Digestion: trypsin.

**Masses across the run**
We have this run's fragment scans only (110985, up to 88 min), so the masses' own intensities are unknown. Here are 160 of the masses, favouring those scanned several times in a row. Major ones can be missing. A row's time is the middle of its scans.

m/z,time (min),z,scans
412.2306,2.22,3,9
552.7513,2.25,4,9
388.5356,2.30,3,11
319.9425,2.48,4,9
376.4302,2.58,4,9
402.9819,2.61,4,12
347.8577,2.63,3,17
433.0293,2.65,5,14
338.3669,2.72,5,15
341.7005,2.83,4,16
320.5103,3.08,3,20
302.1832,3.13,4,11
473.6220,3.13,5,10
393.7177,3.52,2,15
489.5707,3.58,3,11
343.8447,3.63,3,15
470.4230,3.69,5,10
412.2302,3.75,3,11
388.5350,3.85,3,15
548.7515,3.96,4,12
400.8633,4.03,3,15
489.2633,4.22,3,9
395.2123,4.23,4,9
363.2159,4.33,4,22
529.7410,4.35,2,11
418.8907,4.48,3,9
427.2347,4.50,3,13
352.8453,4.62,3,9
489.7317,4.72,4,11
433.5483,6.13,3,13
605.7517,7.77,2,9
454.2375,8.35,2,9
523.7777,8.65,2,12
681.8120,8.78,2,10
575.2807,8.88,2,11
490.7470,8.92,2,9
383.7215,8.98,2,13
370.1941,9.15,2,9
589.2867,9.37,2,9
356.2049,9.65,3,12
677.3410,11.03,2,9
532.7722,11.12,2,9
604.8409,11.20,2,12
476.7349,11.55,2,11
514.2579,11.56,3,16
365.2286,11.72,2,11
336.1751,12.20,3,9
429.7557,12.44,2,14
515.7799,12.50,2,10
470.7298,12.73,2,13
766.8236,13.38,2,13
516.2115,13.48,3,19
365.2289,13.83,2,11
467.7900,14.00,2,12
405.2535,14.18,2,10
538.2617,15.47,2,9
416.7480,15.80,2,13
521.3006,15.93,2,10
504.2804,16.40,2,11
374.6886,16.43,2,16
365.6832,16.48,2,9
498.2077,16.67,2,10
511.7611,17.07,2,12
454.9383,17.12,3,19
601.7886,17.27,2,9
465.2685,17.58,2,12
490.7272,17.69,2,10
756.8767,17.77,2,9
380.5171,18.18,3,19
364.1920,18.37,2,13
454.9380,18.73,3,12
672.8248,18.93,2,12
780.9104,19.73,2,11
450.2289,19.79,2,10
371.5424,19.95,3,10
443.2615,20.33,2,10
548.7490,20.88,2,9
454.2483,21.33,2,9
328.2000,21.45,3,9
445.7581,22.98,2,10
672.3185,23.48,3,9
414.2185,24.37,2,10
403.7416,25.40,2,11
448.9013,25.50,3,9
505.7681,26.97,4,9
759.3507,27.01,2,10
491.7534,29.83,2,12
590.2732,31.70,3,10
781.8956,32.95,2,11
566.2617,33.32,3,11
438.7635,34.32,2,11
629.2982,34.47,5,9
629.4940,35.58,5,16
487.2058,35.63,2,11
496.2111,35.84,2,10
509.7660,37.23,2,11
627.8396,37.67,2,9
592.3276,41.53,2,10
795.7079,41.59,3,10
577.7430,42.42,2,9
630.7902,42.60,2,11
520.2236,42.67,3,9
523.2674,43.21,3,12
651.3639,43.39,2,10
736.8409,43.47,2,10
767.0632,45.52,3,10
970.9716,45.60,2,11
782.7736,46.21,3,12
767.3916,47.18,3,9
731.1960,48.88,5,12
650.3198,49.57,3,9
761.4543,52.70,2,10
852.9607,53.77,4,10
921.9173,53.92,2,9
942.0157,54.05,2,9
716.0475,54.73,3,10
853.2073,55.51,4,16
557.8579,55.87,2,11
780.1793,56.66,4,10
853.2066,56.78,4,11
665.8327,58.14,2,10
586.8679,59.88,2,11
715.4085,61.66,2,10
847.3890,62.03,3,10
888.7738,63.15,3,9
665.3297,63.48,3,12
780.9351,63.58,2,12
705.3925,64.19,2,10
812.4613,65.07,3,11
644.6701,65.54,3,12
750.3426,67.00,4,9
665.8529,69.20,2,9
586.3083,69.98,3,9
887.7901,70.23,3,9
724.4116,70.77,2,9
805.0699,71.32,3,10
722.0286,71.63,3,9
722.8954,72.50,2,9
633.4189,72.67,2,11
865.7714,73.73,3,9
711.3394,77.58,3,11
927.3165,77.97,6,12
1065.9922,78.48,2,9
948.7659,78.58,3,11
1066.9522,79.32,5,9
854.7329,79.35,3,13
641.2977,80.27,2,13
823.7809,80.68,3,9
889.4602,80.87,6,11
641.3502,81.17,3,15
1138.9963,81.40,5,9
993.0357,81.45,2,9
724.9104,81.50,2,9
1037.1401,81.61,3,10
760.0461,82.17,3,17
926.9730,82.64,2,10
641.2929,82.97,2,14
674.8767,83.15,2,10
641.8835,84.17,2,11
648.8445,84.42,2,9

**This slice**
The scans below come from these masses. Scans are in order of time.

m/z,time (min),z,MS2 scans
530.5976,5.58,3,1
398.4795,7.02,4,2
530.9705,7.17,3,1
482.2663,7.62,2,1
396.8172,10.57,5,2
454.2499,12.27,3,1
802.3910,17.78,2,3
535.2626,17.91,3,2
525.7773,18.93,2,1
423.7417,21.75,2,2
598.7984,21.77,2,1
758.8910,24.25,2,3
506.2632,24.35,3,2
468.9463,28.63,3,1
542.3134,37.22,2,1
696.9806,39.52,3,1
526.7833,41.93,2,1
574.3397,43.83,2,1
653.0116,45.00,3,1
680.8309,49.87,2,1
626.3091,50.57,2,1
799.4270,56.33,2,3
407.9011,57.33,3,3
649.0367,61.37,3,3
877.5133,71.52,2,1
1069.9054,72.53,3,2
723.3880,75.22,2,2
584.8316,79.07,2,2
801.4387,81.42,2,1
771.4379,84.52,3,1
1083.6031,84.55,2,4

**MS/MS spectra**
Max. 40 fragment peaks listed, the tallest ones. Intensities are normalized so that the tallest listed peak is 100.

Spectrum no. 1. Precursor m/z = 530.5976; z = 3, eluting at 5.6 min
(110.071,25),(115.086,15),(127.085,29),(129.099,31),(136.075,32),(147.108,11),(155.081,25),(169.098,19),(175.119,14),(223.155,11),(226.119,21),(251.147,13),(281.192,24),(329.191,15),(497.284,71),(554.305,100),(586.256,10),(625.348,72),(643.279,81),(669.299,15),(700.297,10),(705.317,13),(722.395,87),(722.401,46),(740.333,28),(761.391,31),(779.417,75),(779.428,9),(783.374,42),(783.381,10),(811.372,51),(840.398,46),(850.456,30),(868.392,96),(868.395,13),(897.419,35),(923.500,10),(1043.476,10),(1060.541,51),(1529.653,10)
Annotation:
175.119,y1 +R
497.284,y5
554.305,y6 +G
625.348,y7 +A
722.395,y8 +P
226.119,internal-PAG
Plausible peptides:
1. (ac)-MQPQPPFPAGGPPAR: 85%

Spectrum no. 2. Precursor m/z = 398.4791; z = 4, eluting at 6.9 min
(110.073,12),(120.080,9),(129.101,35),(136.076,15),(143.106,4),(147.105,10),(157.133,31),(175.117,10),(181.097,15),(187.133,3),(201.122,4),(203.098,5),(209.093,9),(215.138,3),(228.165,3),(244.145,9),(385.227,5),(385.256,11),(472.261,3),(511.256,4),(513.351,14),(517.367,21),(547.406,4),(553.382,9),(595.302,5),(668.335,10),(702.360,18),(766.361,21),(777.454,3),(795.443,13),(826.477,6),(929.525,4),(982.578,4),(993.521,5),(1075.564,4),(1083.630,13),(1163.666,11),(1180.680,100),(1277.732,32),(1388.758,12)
Annotation:
175.117,y1 +R
385.256,y3 +PL
513.351,y4 +K
826.477,y7 +PTD
982.578,y8 +R
1083.630,y9 +T
1180.680,y10 +P
1277.732,y11 +P
1388.758,y12-18
157.133,a2
668.335,internal-PTRPTD
Plausible peptides:
1. AIEPPTRPTDKPLR: 99%

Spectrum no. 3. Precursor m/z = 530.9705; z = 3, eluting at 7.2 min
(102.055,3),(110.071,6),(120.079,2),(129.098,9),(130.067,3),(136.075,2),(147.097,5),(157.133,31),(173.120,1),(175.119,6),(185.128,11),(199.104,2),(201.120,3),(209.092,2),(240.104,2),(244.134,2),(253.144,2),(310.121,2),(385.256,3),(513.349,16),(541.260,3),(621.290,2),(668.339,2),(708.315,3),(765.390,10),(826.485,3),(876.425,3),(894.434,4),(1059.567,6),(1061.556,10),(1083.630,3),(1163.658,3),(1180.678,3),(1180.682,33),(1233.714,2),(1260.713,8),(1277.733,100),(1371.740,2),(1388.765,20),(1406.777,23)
Same neutral mass as scan 2, at another charge and at about the same time. Shared peaks include that scan's y1, y3, y4, y7, y9, y10 and y11.
Annotation:
175.119,y1 +R
385.256,y3 +PL
513.349,y4 +K
826.485,y7 +PTD
1083.630,y9 +TR
1180.678,y10 +P
1277.733,y11 +P
1406.777,y12 +E
185.128,b2 +AI
1163.658,y10-17
1260.713,y11-17
1388.765,y12-18
157.133,a2
668.339,internal-PTRPTD
102.055,imm. E
Plausible peptides:
1. AIEPPTRPTDKPLR: 99%

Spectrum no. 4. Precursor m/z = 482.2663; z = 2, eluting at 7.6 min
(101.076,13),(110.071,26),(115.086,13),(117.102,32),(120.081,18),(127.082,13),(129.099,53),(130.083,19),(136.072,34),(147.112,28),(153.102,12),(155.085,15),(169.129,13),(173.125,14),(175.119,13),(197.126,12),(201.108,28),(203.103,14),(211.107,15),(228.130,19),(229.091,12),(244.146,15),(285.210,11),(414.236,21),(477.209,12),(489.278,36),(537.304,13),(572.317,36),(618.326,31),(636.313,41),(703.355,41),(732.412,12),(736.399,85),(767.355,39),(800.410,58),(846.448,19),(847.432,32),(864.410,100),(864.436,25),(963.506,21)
Annotation:
147.112,y1 +K
537.304,y4 +NYL
736.399,y6 +AQ
228.130,b2 +VQ
847.432,y7-17
211.107,b2-17
800.410,b7-17
477.209,internal-AQNY
Plausible peptides:
1. VQAQNYLK: 90%

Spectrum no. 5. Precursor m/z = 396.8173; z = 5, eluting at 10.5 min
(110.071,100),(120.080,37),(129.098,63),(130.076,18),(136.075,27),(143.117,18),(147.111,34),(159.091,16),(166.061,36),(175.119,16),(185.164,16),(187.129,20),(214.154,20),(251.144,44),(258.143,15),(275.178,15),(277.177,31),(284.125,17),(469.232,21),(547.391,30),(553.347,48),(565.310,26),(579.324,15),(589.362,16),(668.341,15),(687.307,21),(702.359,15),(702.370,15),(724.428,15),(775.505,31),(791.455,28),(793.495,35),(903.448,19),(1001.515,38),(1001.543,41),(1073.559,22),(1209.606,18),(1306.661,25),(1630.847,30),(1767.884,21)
Annotation:
175.119,y1 +R
565.310,y4 +LNY
702.370,y5 +H
1001.515,y8 +PTT
1209.606,y10 +HA
1306.661,y11 +P
1630.847,y14 +PIN
1767.884,y15 +H
185.164,a2
110.071,imm. H
136.075,imm. Y
Plausible peptides:
1. VIHPINPHAPTTHLNYR: 99%

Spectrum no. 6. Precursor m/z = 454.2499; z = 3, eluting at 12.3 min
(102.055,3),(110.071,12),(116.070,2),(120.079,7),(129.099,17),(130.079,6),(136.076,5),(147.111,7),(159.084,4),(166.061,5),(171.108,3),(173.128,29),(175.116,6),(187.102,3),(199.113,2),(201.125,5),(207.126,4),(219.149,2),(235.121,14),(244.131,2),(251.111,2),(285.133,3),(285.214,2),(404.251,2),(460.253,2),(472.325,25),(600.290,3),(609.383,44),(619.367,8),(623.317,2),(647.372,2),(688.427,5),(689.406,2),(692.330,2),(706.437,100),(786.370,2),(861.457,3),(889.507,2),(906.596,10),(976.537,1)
Annotation:
147.111,y1 +K
404.251,y4 +GLS
647.372,y6 +DK
889.507,y8 +EL
976.537,y9 +S
285.133,b2 +HF
102.055,imm. E
110.071,imm. H
120.079,imm. F
Plausible peptides:
1. HFVSELDKGLSK as its M+1 isotope: 70%

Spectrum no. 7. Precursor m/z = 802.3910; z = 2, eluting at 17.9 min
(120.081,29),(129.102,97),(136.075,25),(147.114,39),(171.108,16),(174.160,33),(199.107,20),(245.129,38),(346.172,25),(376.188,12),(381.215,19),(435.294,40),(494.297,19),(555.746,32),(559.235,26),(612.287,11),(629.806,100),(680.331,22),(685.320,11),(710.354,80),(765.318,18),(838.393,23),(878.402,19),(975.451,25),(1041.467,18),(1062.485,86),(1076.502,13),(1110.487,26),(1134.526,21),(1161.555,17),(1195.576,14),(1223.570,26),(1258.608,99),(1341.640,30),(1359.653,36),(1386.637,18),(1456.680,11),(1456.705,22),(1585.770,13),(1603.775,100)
Annotation:
147.114,y1 +K
381.215,y3 +YA
494.297,y4 +L
838.393,y7 +NDD
975.451,y8 +H
1062.485,y9 +S
1161.555,y10 +V
1258.608,y11 +P
629.806,y11^2
1359.653,y12 +T
680.331,y12^2
1456.705,y13 +P
245.129,b2 +FP
346.172,b3 +T
1110.487,b10
555.746,b10^2
1223.570,b11 +L
612.287,b11^2
1386.637,b12 +Y
129.102,y1-18
1341.640,y12-18
1195.576,a11
1603.775,parent
199.107,internal-PT
120.081,imm. F
136.075,imm. Y
Plausible peptides:
1. FPTPVSHNDDLYAK: 99%

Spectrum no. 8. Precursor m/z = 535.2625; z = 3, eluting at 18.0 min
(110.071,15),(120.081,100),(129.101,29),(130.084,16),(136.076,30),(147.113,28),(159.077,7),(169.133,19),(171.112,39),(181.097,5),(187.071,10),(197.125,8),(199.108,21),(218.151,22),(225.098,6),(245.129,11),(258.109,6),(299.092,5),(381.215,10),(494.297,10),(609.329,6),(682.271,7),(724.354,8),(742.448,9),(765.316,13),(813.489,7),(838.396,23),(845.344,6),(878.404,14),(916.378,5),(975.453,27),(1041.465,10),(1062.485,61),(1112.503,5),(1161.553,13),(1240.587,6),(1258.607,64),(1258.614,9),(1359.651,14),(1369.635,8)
Same neutral mass as scan 7, at another charge and at about the same time. Recurring here: that scan's y3, y4, y7, y8, y9, y10, y11 and y12.
Annotation:
147.113,y1 +K
218.151,y2 +A
381.215,y3 +Y
494.297,y4 +L
609.329,y5 +D
724.354,y6 +D
838.396,y7 +N
975.453,y8 +H
1062.485,y9 +S
1161.553,y10 +V
1258.607,y11 +P
1359.651,y12 +T
245.129,b2 +FP
129.101,y1-18
130.084,y1-17
1240.587,y11-18
171.112,internal-PT-28
181.097,internal-PT-18
199.108,internal-PT
225.098,internal-SH
110.071,imm. H
120.081,imm. F
136.076,imm. Y
Plausible peptides:
1. FPTPVSHNDDLYAK: 99%

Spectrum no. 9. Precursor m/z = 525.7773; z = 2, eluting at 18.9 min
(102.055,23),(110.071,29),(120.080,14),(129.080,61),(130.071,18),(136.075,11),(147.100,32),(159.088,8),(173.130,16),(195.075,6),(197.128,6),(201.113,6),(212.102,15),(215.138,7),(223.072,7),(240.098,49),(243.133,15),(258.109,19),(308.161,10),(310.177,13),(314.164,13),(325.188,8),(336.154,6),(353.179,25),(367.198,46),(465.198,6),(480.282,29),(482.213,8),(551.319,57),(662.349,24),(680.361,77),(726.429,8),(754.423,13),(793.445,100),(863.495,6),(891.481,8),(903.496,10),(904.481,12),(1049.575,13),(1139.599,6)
Annotation:
310.177,y2 +YK
367.198,y3 +G
480.282,y4 +L
551.319,y5 +A
680.361,y6 +E
793.445,y7 +L
258.109,b2 +EQ
662.349,y6-18
903.496,y8-18
904.481,y8-17
240.098,b2-18
353.179,b3-18
102.055,a1
215.138,internal-LE-28
243.133,internal-LE
136.075,imm. Y
Plausible peptides:
1. EQLEALGYK: 99%

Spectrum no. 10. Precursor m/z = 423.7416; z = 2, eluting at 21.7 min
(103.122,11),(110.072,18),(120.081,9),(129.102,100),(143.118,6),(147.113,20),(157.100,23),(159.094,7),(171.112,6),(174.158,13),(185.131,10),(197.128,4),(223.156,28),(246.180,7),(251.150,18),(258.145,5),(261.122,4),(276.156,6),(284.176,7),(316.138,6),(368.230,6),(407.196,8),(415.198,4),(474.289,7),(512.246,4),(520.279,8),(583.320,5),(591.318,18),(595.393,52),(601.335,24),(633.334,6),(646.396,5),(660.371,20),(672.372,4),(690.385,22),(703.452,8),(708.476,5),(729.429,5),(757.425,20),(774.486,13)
Annotation:
147.113,y1 +K
276.156,y2 +E
407.196,y3 +M
520.279,y4 +L
591.318,y5 +A
690.385,y6 +V
157.100,b2 +GV
258.145,y2-18
672.372,y6-18
129.102,a2
Plausible peptides:
1. GVVALMEK: 99%

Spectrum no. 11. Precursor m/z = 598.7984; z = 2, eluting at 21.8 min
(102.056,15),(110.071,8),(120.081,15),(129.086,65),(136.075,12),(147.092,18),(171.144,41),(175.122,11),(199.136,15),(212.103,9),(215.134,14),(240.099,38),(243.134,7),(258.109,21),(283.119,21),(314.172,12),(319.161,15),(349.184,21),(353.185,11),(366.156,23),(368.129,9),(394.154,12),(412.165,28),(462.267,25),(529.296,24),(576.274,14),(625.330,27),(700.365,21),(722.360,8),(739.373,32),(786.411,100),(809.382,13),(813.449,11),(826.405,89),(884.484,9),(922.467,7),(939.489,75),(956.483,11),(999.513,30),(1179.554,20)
Annotation:
349.184,y3 +SSR
462.267,y4 +L
625.330,y5 +Y
739.373,y6 +N
826.405,y7 +S
939.489,y8 +L
258.109,b2 +EQ
809.382,y7-17
922.467,y8-17
240.099,b2-18
353.185,b3-18
102.056,a1
136.075,imm. Y
Plausible peptides:
1. EQLSNYLSSR: 99%

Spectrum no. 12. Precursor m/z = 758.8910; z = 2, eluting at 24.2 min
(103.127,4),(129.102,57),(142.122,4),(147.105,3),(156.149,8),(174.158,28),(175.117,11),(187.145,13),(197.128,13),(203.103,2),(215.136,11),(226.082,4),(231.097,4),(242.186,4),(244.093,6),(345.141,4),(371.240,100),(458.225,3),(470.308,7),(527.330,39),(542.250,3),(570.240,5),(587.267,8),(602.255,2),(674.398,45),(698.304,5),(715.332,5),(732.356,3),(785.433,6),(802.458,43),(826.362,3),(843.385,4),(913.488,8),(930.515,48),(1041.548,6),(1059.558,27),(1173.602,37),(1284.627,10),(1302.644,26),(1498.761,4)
Annotation:
175.117,y1 +R
371.240,y3 +PV
470.308,y4 +V
527.330,y5 +G
674.398,y6 +F
802.458,y7 +Q
930.515,y8 +Q
1059.558,y9 +E
1173.602,y10 +N
1302.644,y11 +E
215.136,b2 +LT
458.225,b4 +EN
587.267,b5 +E
715.332,b6 +Q
843.385,b7 +Q
785.433,y7-17
913.488,y8-17
1041.548,y9-18
1284.627,y11-18
197.128,b2-18
570.240,b5-17
698.304,b6-17
826.362,b7-17
187.145,a2
203.103,internal-TE-28
226.082,internal-EN-18
231.097,internal-TE
244.093,internal-EN
345.141,internal-TEN
Plausible peptides:
1. LTENEQQFGVPVR: 99%

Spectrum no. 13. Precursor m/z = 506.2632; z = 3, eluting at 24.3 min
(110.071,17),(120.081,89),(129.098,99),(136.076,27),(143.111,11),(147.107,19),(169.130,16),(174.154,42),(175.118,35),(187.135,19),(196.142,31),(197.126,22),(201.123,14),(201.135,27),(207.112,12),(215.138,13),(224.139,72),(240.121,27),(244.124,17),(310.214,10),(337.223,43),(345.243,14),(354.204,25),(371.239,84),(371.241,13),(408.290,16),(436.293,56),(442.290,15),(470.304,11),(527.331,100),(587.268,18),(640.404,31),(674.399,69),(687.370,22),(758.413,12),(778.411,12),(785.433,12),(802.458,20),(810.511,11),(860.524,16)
The same neutral mass as scan 12, at another charge and at about the same time. The peaks in common include that scan's b2, b5, y1, y3, y4, y5, y6 and y7.
Annotation:
175.118,y1 +R
371.241,y3 +PV
470.304,y4 +V
527.331,y5 +G
674.399,y6 +F
802.458,y7 +Q
215.138,b2 +LT
587.268,b5 +ENE
785.433,y7-17
120.081,imm. F
Plausible peptides:
1. LTENEQQFGVPVR: 99%

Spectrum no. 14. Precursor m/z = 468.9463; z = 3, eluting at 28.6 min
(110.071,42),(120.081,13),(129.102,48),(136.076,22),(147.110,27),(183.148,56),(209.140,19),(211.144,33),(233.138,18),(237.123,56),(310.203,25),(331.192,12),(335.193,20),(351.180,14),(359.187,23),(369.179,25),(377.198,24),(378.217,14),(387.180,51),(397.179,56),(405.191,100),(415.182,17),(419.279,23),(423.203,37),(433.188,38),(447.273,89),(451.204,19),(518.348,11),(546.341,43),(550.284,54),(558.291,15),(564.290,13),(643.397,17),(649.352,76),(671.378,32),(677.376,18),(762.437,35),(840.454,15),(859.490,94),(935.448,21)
Annotation:
335.193,y3 +TSK
550.284,y5 +SQ
649.352,y6 +V
762.437,y7 +L
859.490,y8 +P
211.144,b2 +PL
447.273,b4 +VH
546.341,b5 +V
643.397,b6 +P
129.102,y1-18
183.148,a2
419.279,a4
518.348,a5
110.071,imm. H
Plausible peptides:
1. PLVHVPLVSQTSK: 99%

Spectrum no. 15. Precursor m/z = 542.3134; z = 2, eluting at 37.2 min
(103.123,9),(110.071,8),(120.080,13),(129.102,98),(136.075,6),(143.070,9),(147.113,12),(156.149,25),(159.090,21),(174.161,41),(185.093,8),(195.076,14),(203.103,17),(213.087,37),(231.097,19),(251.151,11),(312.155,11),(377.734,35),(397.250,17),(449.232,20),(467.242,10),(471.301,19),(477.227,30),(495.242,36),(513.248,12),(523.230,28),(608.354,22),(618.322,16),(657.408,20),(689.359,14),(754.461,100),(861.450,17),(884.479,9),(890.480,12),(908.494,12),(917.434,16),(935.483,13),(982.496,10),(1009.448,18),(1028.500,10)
Annotation:
147.113,y1 +K
657.408,y5
754.461,y6 +P
377.734,y6^2
231.097,b2 +ET
129.102,y1-18
213.087,b2-18
312.155,b3-18
203.103,a2
608.354,internal-PFLHL
110.071,imm. H
120.080,imm. F
Plausible peptides:
1. ETVPFLHLK: 99%

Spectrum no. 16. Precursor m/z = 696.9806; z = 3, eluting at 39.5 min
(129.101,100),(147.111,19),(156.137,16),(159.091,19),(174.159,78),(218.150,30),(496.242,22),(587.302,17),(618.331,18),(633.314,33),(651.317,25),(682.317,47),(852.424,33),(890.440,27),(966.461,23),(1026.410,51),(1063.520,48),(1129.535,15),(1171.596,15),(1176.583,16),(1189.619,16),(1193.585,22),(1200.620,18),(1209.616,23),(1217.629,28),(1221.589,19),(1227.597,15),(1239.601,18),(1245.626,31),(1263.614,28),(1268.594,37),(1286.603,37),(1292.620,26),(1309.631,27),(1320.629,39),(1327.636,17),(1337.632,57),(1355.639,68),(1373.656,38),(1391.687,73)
Annotation:
147.111,y1 +K
218.150,y2 +A
496.242,y4 +YD
682.317,y5 +W
852.424,y7 +GL
966.461,y8 +N
1063.520,y9 +P
1026.410,b9
129.101,y1-18
159.091,imm. W
Plausible peptides:
1. TPSHGWMNDPNGLWYDAK: 90%

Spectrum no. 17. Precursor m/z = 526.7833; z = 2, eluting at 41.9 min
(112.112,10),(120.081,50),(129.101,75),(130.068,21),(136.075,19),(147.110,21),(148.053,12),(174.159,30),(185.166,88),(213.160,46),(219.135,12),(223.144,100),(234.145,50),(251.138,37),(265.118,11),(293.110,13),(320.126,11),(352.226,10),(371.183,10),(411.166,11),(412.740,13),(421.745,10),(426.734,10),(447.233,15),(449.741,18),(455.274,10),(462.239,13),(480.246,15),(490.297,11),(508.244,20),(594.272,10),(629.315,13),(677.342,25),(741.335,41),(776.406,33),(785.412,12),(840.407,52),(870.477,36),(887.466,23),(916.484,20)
Annotation:
147.110,y1 +K
447.233,y3 +NW
594.272,y4 +M(ox)
741.335,y5 +F
840.407,y6 +V
213.160,b2 +VL
129.101,y1-18
677.342,y5-64
776.406,y6-64
185.166,a2
120.081,imm. F
Plausible peptides:
1. VLVFM(ox)NWK: 99%

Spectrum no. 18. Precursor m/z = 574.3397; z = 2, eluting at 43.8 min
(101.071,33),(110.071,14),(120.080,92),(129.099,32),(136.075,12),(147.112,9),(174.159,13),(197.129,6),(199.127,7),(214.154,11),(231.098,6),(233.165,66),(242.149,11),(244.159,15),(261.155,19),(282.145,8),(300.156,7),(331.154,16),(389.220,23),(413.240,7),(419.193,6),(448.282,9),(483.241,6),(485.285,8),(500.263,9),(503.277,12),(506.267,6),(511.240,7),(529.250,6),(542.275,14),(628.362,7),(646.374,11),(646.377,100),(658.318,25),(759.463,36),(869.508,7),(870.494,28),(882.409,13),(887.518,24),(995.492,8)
Annotation:
147.112,y1 +K
448.282,y4 +TLS
646.377,y6 +PT
759.463,y7 +L
887.518,y8 +Q
261.155,b2 +FL
389.220,b3 +Q
628.362,y6-18
869.508,y8-18
870.494,y8-17
233.165,a2
214.154,internal-LQ-28
242.149,internal-LQ
282.145,internal-PTT-18
300.156,internal-PTT
413.240,internal-LPTT
101.071,imm. Q
120.080,imm. F
Plausible peptides:
1. FLQLPTTLSK: 99%

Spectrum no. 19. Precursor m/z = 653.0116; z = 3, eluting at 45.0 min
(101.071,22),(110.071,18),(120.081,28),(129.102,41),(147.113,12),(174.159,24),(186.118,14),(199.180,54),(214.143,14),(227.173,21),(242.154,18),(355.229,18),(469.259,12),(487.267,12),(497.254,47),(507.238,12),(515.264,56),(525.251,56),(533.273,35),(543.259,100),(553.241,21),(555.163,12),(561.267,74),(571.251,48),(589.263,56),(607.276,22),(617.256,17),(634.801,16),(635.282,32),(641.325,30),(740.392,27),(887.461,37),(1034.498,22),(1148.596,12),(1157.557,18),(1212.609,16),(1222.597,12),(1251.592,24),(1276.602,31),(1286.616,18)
Annotation:
147.113,y1 +K
641.325,y5
740.392,y6 +V
887.461,y7 +F
1034.498,y8 +M(ox)
1276.602,y11 +GNA
227.173,b2 +LL
129.102,y1-18
199.180,a2
101.071,imm. Q
110.071,imm. H
120.081,imm. F
Plausible peptides:
1. LLQLNVGNAM(ox)FVDEHLK: 99%

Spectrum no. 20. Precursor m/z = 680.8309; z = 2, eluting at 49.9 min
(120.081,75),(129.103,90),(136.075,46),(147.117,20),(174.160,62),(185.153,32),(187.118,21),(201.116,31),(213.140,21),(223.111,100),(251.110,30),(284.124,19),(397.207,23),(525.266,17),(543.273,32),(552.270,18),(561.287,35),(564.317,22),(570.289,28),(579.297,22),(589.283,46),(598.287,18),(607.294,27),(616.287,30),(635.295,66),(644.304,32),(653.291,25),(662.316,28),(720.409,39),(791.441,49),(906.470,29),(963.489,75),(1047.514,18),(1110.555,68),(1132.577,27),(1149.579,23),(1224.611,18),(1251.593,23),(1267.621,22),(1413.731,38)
Annotation:
564.317,y4
720.409,y6 +GV
791.441,y7 +A
906.470,y8 +D
963.489,y9 +G
1110.555,y10 +F
223.111,a2
120.081,imm. F
136.075,imm. Y
Plausible peptides:
1. SYFGDAGVFLER: 99%

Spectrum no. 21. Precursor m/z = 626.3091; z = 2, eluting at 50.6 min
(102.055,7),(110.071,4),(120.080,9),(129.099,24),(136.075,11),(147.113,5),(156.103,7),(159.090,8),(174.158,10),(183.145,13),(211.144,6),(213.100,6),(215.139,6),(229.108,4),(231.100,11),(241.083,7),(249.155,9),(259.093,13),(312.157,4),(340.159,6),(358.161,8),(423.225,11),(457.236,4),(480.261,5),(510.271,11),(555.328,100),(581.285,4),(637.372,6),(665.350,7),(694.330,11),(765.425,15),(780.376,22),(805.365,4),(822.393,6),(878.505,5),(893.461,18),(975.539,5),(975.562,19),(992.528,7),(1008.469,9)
Annotation:
147.113,y1 +K
423.225,y3 +FE
665.350,y5 +EI
780.376,y6 +D
893.461,y7 +L
992.528,y8 +V
259.093,b2 +EE
358.161,b3 +V
241.083,b2-18
102.055,a1
231.100,a2
120.080,imm. F
Plausible peptides:
1. EEVLDEIFEK as its M+1 isotope: 99%

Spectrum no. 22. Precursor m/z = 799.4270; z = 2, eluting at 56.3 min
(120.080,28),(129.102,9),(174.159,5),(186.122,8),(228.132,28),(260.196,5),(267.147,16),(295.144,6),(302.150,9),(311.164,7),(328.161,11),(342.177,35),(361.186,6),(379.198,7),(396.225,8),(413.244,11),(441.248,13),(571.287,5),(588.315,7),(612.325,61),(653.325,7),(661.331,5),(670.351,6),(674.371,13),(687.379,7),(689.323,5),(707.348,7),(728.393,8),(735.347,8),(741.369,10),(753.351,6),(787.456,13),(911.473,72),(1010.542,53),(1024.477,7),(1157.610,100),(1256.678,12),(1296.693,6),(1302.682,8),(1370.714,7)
Annotation:
302.150,y2 +PW
612.325,y5 +PGR
741.369,y6 +E
911.473,y8 +IG
1010.542,y9 +V
1157.610,y10 +F
1256.678,y11 +V
1370.714,y12 +N
228.132,b2 +LN
342.177,b3 +N
441.248,b4 +V
588.315,b5 +F
687.379,b6 +V
1296.693,b12
571.287,b5-17
670.351,b6-17
328.161,internal-NNV
361.186,internal-NVF
120.080,imm. F
Plausible peptides:
1. LNNVFVIGEPGRPW: 99%

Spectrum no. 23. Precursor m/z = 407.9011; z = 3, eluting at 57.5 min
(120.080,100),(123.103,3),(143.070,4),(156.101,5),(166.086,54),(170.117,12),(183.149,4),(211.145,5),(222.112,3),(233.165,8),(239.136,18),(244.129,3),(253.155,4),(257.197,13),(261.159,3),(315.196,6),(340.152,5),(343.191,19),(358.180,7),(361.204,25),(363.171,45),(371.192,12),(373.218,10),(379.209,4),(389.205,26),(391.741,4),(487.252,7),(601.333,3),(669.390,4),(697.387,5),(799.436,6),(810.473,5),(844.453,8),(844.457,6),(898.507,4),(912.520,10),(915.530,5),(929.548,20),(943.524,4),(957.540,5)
Annotation:
166.086,y1 +F
244.129,b2 +KD
487.252,b4 +DK
697.387,b6 +PL
844.457,b7 +F
957.540,b8 +L
669.390,a6
929.548,a8
120.080,imm. F
Plausible peptides:
1. KDDKPLFLVF: 99%

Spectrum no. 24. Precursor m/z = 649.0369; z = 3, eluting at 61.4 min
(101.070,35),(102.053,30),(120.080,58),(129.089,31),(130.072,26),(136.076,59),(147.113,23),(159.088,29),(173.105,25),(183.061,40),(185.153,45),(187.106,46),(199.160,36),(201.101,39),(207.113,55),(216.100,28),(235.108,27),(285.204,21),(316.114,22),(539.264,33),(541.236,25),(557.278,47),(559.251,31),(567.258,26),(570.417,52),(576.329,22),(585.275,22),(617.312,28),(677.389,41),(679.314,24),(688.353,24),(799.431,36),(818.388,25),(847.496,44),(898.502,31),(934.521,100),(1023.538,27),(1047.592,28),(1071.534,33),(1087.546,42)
Annotation:
147.113,y1 +K
576.329,y5
677.389,y6 +T
847.496,y8 +GL
934.521,y9 +S
1047.592,y10 +I
799.431,b8
898.502,b9 +V
101.070,imm. Q
Plausible peptides:
1. LTALQGSQVISGLTSQLTK: 90%

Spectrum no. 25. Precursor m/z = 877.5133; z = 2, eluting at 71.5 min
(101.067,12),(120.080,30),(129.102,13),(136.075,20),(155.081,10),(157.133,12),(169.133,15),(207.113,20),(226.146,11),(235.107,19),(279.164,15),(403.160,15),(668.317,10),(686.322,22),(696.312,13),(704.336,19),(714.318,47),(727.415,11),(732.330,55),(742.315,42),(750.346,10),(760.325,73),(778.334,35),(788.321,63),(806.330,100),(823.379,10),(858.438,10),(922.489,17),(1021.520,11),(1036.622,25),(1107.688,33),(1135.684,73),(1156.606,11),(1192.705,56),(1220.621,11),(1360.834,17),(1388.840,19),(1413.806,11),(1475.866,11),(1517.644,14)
Annotation:
1413.806,y13
727.415,b7
1036.622,b10 +PVL
1135.684,b11 +V
1192.705,b12 +G
1388.840,b14 +PV
1475.866,b15 +S
157.133,a2
1107.688,a11
1360.834,a14
120.080,imm. F
Plausible peptides:
1. ALGVETRPVLVGPVSFL: 90%

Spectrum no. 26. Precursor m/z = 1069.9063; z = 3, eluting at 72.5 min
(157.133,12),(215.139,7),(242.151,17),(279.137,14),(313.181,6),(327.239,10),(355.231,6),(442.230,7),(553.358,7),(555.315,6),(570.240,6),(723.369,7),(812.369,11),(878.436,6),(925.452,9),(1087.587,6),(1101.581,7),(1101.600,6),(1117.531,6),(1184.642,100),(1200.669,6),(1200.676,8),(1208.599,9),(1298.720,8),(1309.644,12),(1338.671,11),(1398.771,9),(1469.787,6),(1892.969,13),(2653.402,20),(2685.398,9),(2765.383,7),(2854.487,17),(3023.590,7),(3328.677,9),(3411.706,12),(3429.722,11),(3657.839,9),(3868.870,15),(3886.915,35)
Annotation:
1087.587,y9
1184.642,y10 +P
1398.771,y12 +TI
2653.402,y24
3023.590,y28
242.151,b3 +AIG
355.231,b4 +I
555.315,b6 +AE
2765.383,y25-17
1298.720,b13-18
1892.969,b19-18
157.133,a2
327.239,a4
215.139,internal-TI
570.240,internal-PDEEV
Plausible peptides:
1. AIGIAEPLSLHVDTYGTATIPDEEVIEIIK: 90%

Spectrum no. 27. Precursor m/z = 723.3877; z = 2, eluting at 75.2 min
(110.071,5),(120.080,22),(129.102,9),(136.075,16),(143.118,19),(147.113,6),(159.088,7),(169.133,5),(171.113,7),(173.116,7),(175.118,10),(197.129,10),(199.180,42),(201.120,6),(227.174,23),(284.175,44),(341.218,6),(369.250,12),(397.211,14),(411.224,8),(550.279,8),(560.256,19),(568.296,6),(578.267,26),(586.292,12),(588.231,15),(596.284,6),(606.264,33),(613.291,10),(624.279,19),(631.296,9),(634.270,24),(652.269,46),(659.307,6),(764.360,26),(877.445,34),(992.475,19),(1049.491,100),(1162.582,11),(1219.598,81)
Annotation:
175.118,y1 +R
764.360,y6
877.445,y7 +I
992.475,y8 +D
1049.491,y9 +G
1162.582,y10 +I
1219.598,y11 +G
227.174,b2 +LL
199.180,a2
143.118,internal-LG-28
171.113,internal-LG
341.218,internal-LGIG
Plausible peptides:
1. LLGIGDIESLMER: 99%

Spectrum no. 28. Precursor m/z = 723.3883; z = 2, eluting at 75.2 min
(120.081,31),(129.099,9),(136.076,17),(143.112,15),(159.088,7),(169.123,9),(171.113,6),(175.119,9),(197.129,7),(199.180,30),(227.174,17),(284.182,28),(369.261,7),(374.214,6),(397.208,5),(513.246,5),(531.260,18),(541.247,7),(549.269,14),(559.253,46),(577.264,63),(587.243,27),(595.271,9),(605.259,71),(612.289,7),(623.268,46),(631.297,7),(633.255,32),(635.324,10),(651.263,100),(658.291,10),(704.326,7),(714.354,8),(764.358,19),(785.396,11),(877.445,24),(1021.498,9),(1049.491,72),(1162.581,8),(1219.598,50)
Same precursor as scan 27 and at about the same time. Recurring here: scan 27's b2, y1, y6, y7, y9, y10 and y11.
Annotation:
175.119,y1 +R
635.324,y5
764.358,y6 +E
877.445,y7 +I
1049.491,y9 +GD
1162.581,y10 +I
1219.598,y11 +G
227.174,b2 +LL
531.260,y4-17
199.180,a2
Plausible peptides:
1. LLGIGDIESLMER: 99%

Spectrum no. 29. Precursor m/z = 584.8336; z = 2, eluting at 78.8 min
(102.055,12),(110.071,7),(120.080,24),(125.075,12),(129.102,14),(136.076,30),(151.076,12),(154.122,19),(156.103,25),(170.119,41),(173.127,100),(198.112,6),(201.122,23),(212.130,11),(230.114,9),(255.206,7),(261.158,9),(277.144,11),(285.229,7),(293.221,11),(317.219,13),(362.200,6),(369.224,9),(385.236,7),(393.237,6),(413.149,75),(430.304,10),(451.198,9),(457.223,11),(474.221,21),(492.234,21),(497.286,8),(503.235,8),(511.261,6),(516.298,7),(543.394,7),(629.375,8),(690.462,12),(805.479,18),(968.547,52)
Annotation:
317.219,y3 +GLK
430.304,y4 +L
543.394,y5 +I
690.462,y6 +F
805.479,y7 +D
968.547,y8 +Y
201.122,b2 +SI
129.102,y1-18
173.127,a2
261.158,internal-FI
120.080,imm. F
136.076,imm. Y
Plausible peptides:
1. SIYDFILGLK: 99%

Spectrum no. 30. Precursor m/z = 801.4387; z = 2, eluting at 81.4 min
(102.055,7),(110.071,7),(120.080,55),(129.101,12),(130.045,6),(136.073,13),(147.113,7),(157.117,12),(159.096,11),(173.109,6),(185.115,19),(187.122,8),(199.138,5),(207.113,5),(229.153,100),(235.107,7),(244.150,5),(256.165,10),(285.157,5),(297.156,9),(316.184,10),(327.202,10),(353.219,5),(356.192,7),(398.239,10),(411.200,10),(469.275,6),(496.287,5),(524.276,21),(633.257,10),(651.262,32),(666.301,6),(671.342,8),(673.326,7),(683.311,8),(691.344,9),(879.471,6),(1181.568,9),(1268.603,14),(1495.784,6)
Annotation:
229.153,y2 +PL
316.184,y3 +S
256.165,b3 +ALA
327.202,b4 +A
398.239,b5 +A
469.275,b6 +A
879.471,b10
207.113,internal-FS-28
235.107,internal-FS
285.157,internal-AAAA
297.156,internal-PAQ
356.192,internal-QNI
411.200,internal-PAQN
120.080,imm. F
Plausible peptides:
1. ALAAAAPAQNIFFSPL: 90%

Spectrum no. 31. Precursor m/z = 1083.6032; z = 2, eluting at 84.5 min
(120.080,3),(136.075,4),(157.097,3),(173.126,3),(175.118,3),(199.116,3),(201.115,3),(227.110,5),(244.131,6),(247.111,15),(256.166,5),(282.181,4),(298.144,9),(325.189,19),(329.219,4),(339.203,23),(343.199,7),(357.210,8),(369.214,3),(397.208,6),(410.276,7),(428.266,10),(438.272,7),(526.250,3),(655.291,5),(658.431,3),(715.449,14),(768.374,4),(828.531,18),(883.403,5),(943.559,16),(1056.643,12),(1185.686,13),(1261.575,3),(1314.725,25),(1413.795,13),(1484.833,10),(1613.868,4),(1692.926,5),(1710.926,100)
Annotation:
175.118,y1 +R
658.431,y6
715.449,y7 +G
828.531,y8 +I
943.559,y9 +D
1056.643,y10 +I
1185.686,y11 +E
1314.725,y12 +E
1413.795,y13 +V
1484.833,y14 +A
1613.868,y15 +E
1710.926,y16 +P
157.097,b2 +VG
256.166,b3 +V
343.199,b4 +S
1692.926,y16-18
325.189,b4-18
438.272,b5-18
244.131,internal-GVS
397.208,internal-PEAV
526.250,internal-PEAVE
655.291,internal-PEAVEE
Plausible peptides:
1. VGVSIPEAVEEIDIGGVTLLR: 99%

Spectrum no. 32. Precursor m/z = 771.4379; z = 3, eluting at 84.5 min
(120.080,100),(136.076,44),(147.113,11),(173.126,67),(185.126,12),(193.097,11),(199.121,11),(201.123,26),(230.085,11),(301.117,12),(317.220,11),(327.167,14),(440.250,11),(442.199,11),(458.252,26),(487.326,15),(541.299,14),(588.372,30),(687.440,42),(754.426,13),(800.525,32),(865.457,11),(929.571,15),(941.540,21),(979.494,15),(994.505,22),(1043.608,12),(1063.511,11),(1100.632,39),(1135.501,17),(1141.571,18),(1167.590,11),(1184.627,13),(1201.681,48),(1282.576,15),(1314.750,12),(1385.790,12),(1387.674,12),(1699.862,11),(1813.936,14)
Annotation:
147.113,y1 +K
317.220,y3 +GI
487.326,y5 +GL
588.372,y6 +T
687.440,y7 +V
800.525,y8 +I
929.571,y9 +E
1043.608,y10 +N
1100.632,y11 +G
1201.681,y12 +T
1314.750,y13 +I
1385.790,y14 +A
201.123,b2 +SI
327.167,b4-18
440.250,b5-18
173.126,a2
541.299,internal-PTSLAA
Plausible peptides:
1. SIGSLPTSLAAITGNEIVTGLGIK: 99%

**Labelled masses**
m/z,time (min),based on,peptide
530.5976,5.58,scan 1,(ac)-MQPQPPFPAGGPPAR
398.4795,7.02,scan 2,AIEPPTRPTDKPLR
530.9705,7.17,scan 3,AIEPPTRPTDKPLR
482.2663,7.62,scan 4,VQAQNYLK
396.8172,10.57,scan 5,VIHPINPHAPTTHLNYR
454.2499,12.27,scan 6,HFVSELDKGLSK as its M+1 isotope (uncertain)
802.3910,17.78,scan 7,FPTPVSHNDDLYAK
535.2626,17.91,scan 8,FPTPVSHNDDLYAK
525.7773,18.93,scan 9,EQLEALGYK
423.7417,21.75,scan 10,GVVALMEK
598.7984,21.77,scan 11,EQLSNYLSSR
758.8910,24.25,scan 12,LTENEQQFGVPVR
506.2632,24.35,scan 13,LTENEQQFGVPVR
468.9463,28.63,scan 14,PLVHVPLVSQTSK
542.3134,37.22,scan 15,ETVPFLHLK
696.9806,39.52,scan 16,TPSHGWMNDPNGLWYDAK
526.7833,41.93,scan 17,VLVFM(ox)NWK
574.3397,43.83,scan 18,FLQLPTTLSK
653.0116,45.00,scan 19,LLQLNVGNAM(ox)FVDEHLK
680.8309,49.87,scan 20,SYFGDAGVFLER
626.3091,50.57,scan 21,EEVLDEIFEK as its M+1 isotope
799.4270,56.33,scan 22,LNNVFVIGEPGRPW
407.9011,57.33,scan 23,KDDKPLFLVF
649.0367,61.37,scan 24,LTALQGSQVISGLTSQLTK
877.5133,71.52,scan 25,ALGVETRPVLVGPVSFL
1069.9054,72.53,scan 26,AIGIAEPLSLHVDTYGTATIPDEEVIEIIK
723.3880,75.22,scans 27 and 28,LLGIGDIESLMER
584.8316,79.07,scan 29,SIYDFILGLK
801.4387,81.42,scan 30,ALAAAAPAQNIFFSPL
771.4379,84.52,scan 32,SIGSLPTSLAAITGNEIVTGLGIK
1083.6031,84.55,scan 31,VGVSIPEAVEEIDIGGVTLLR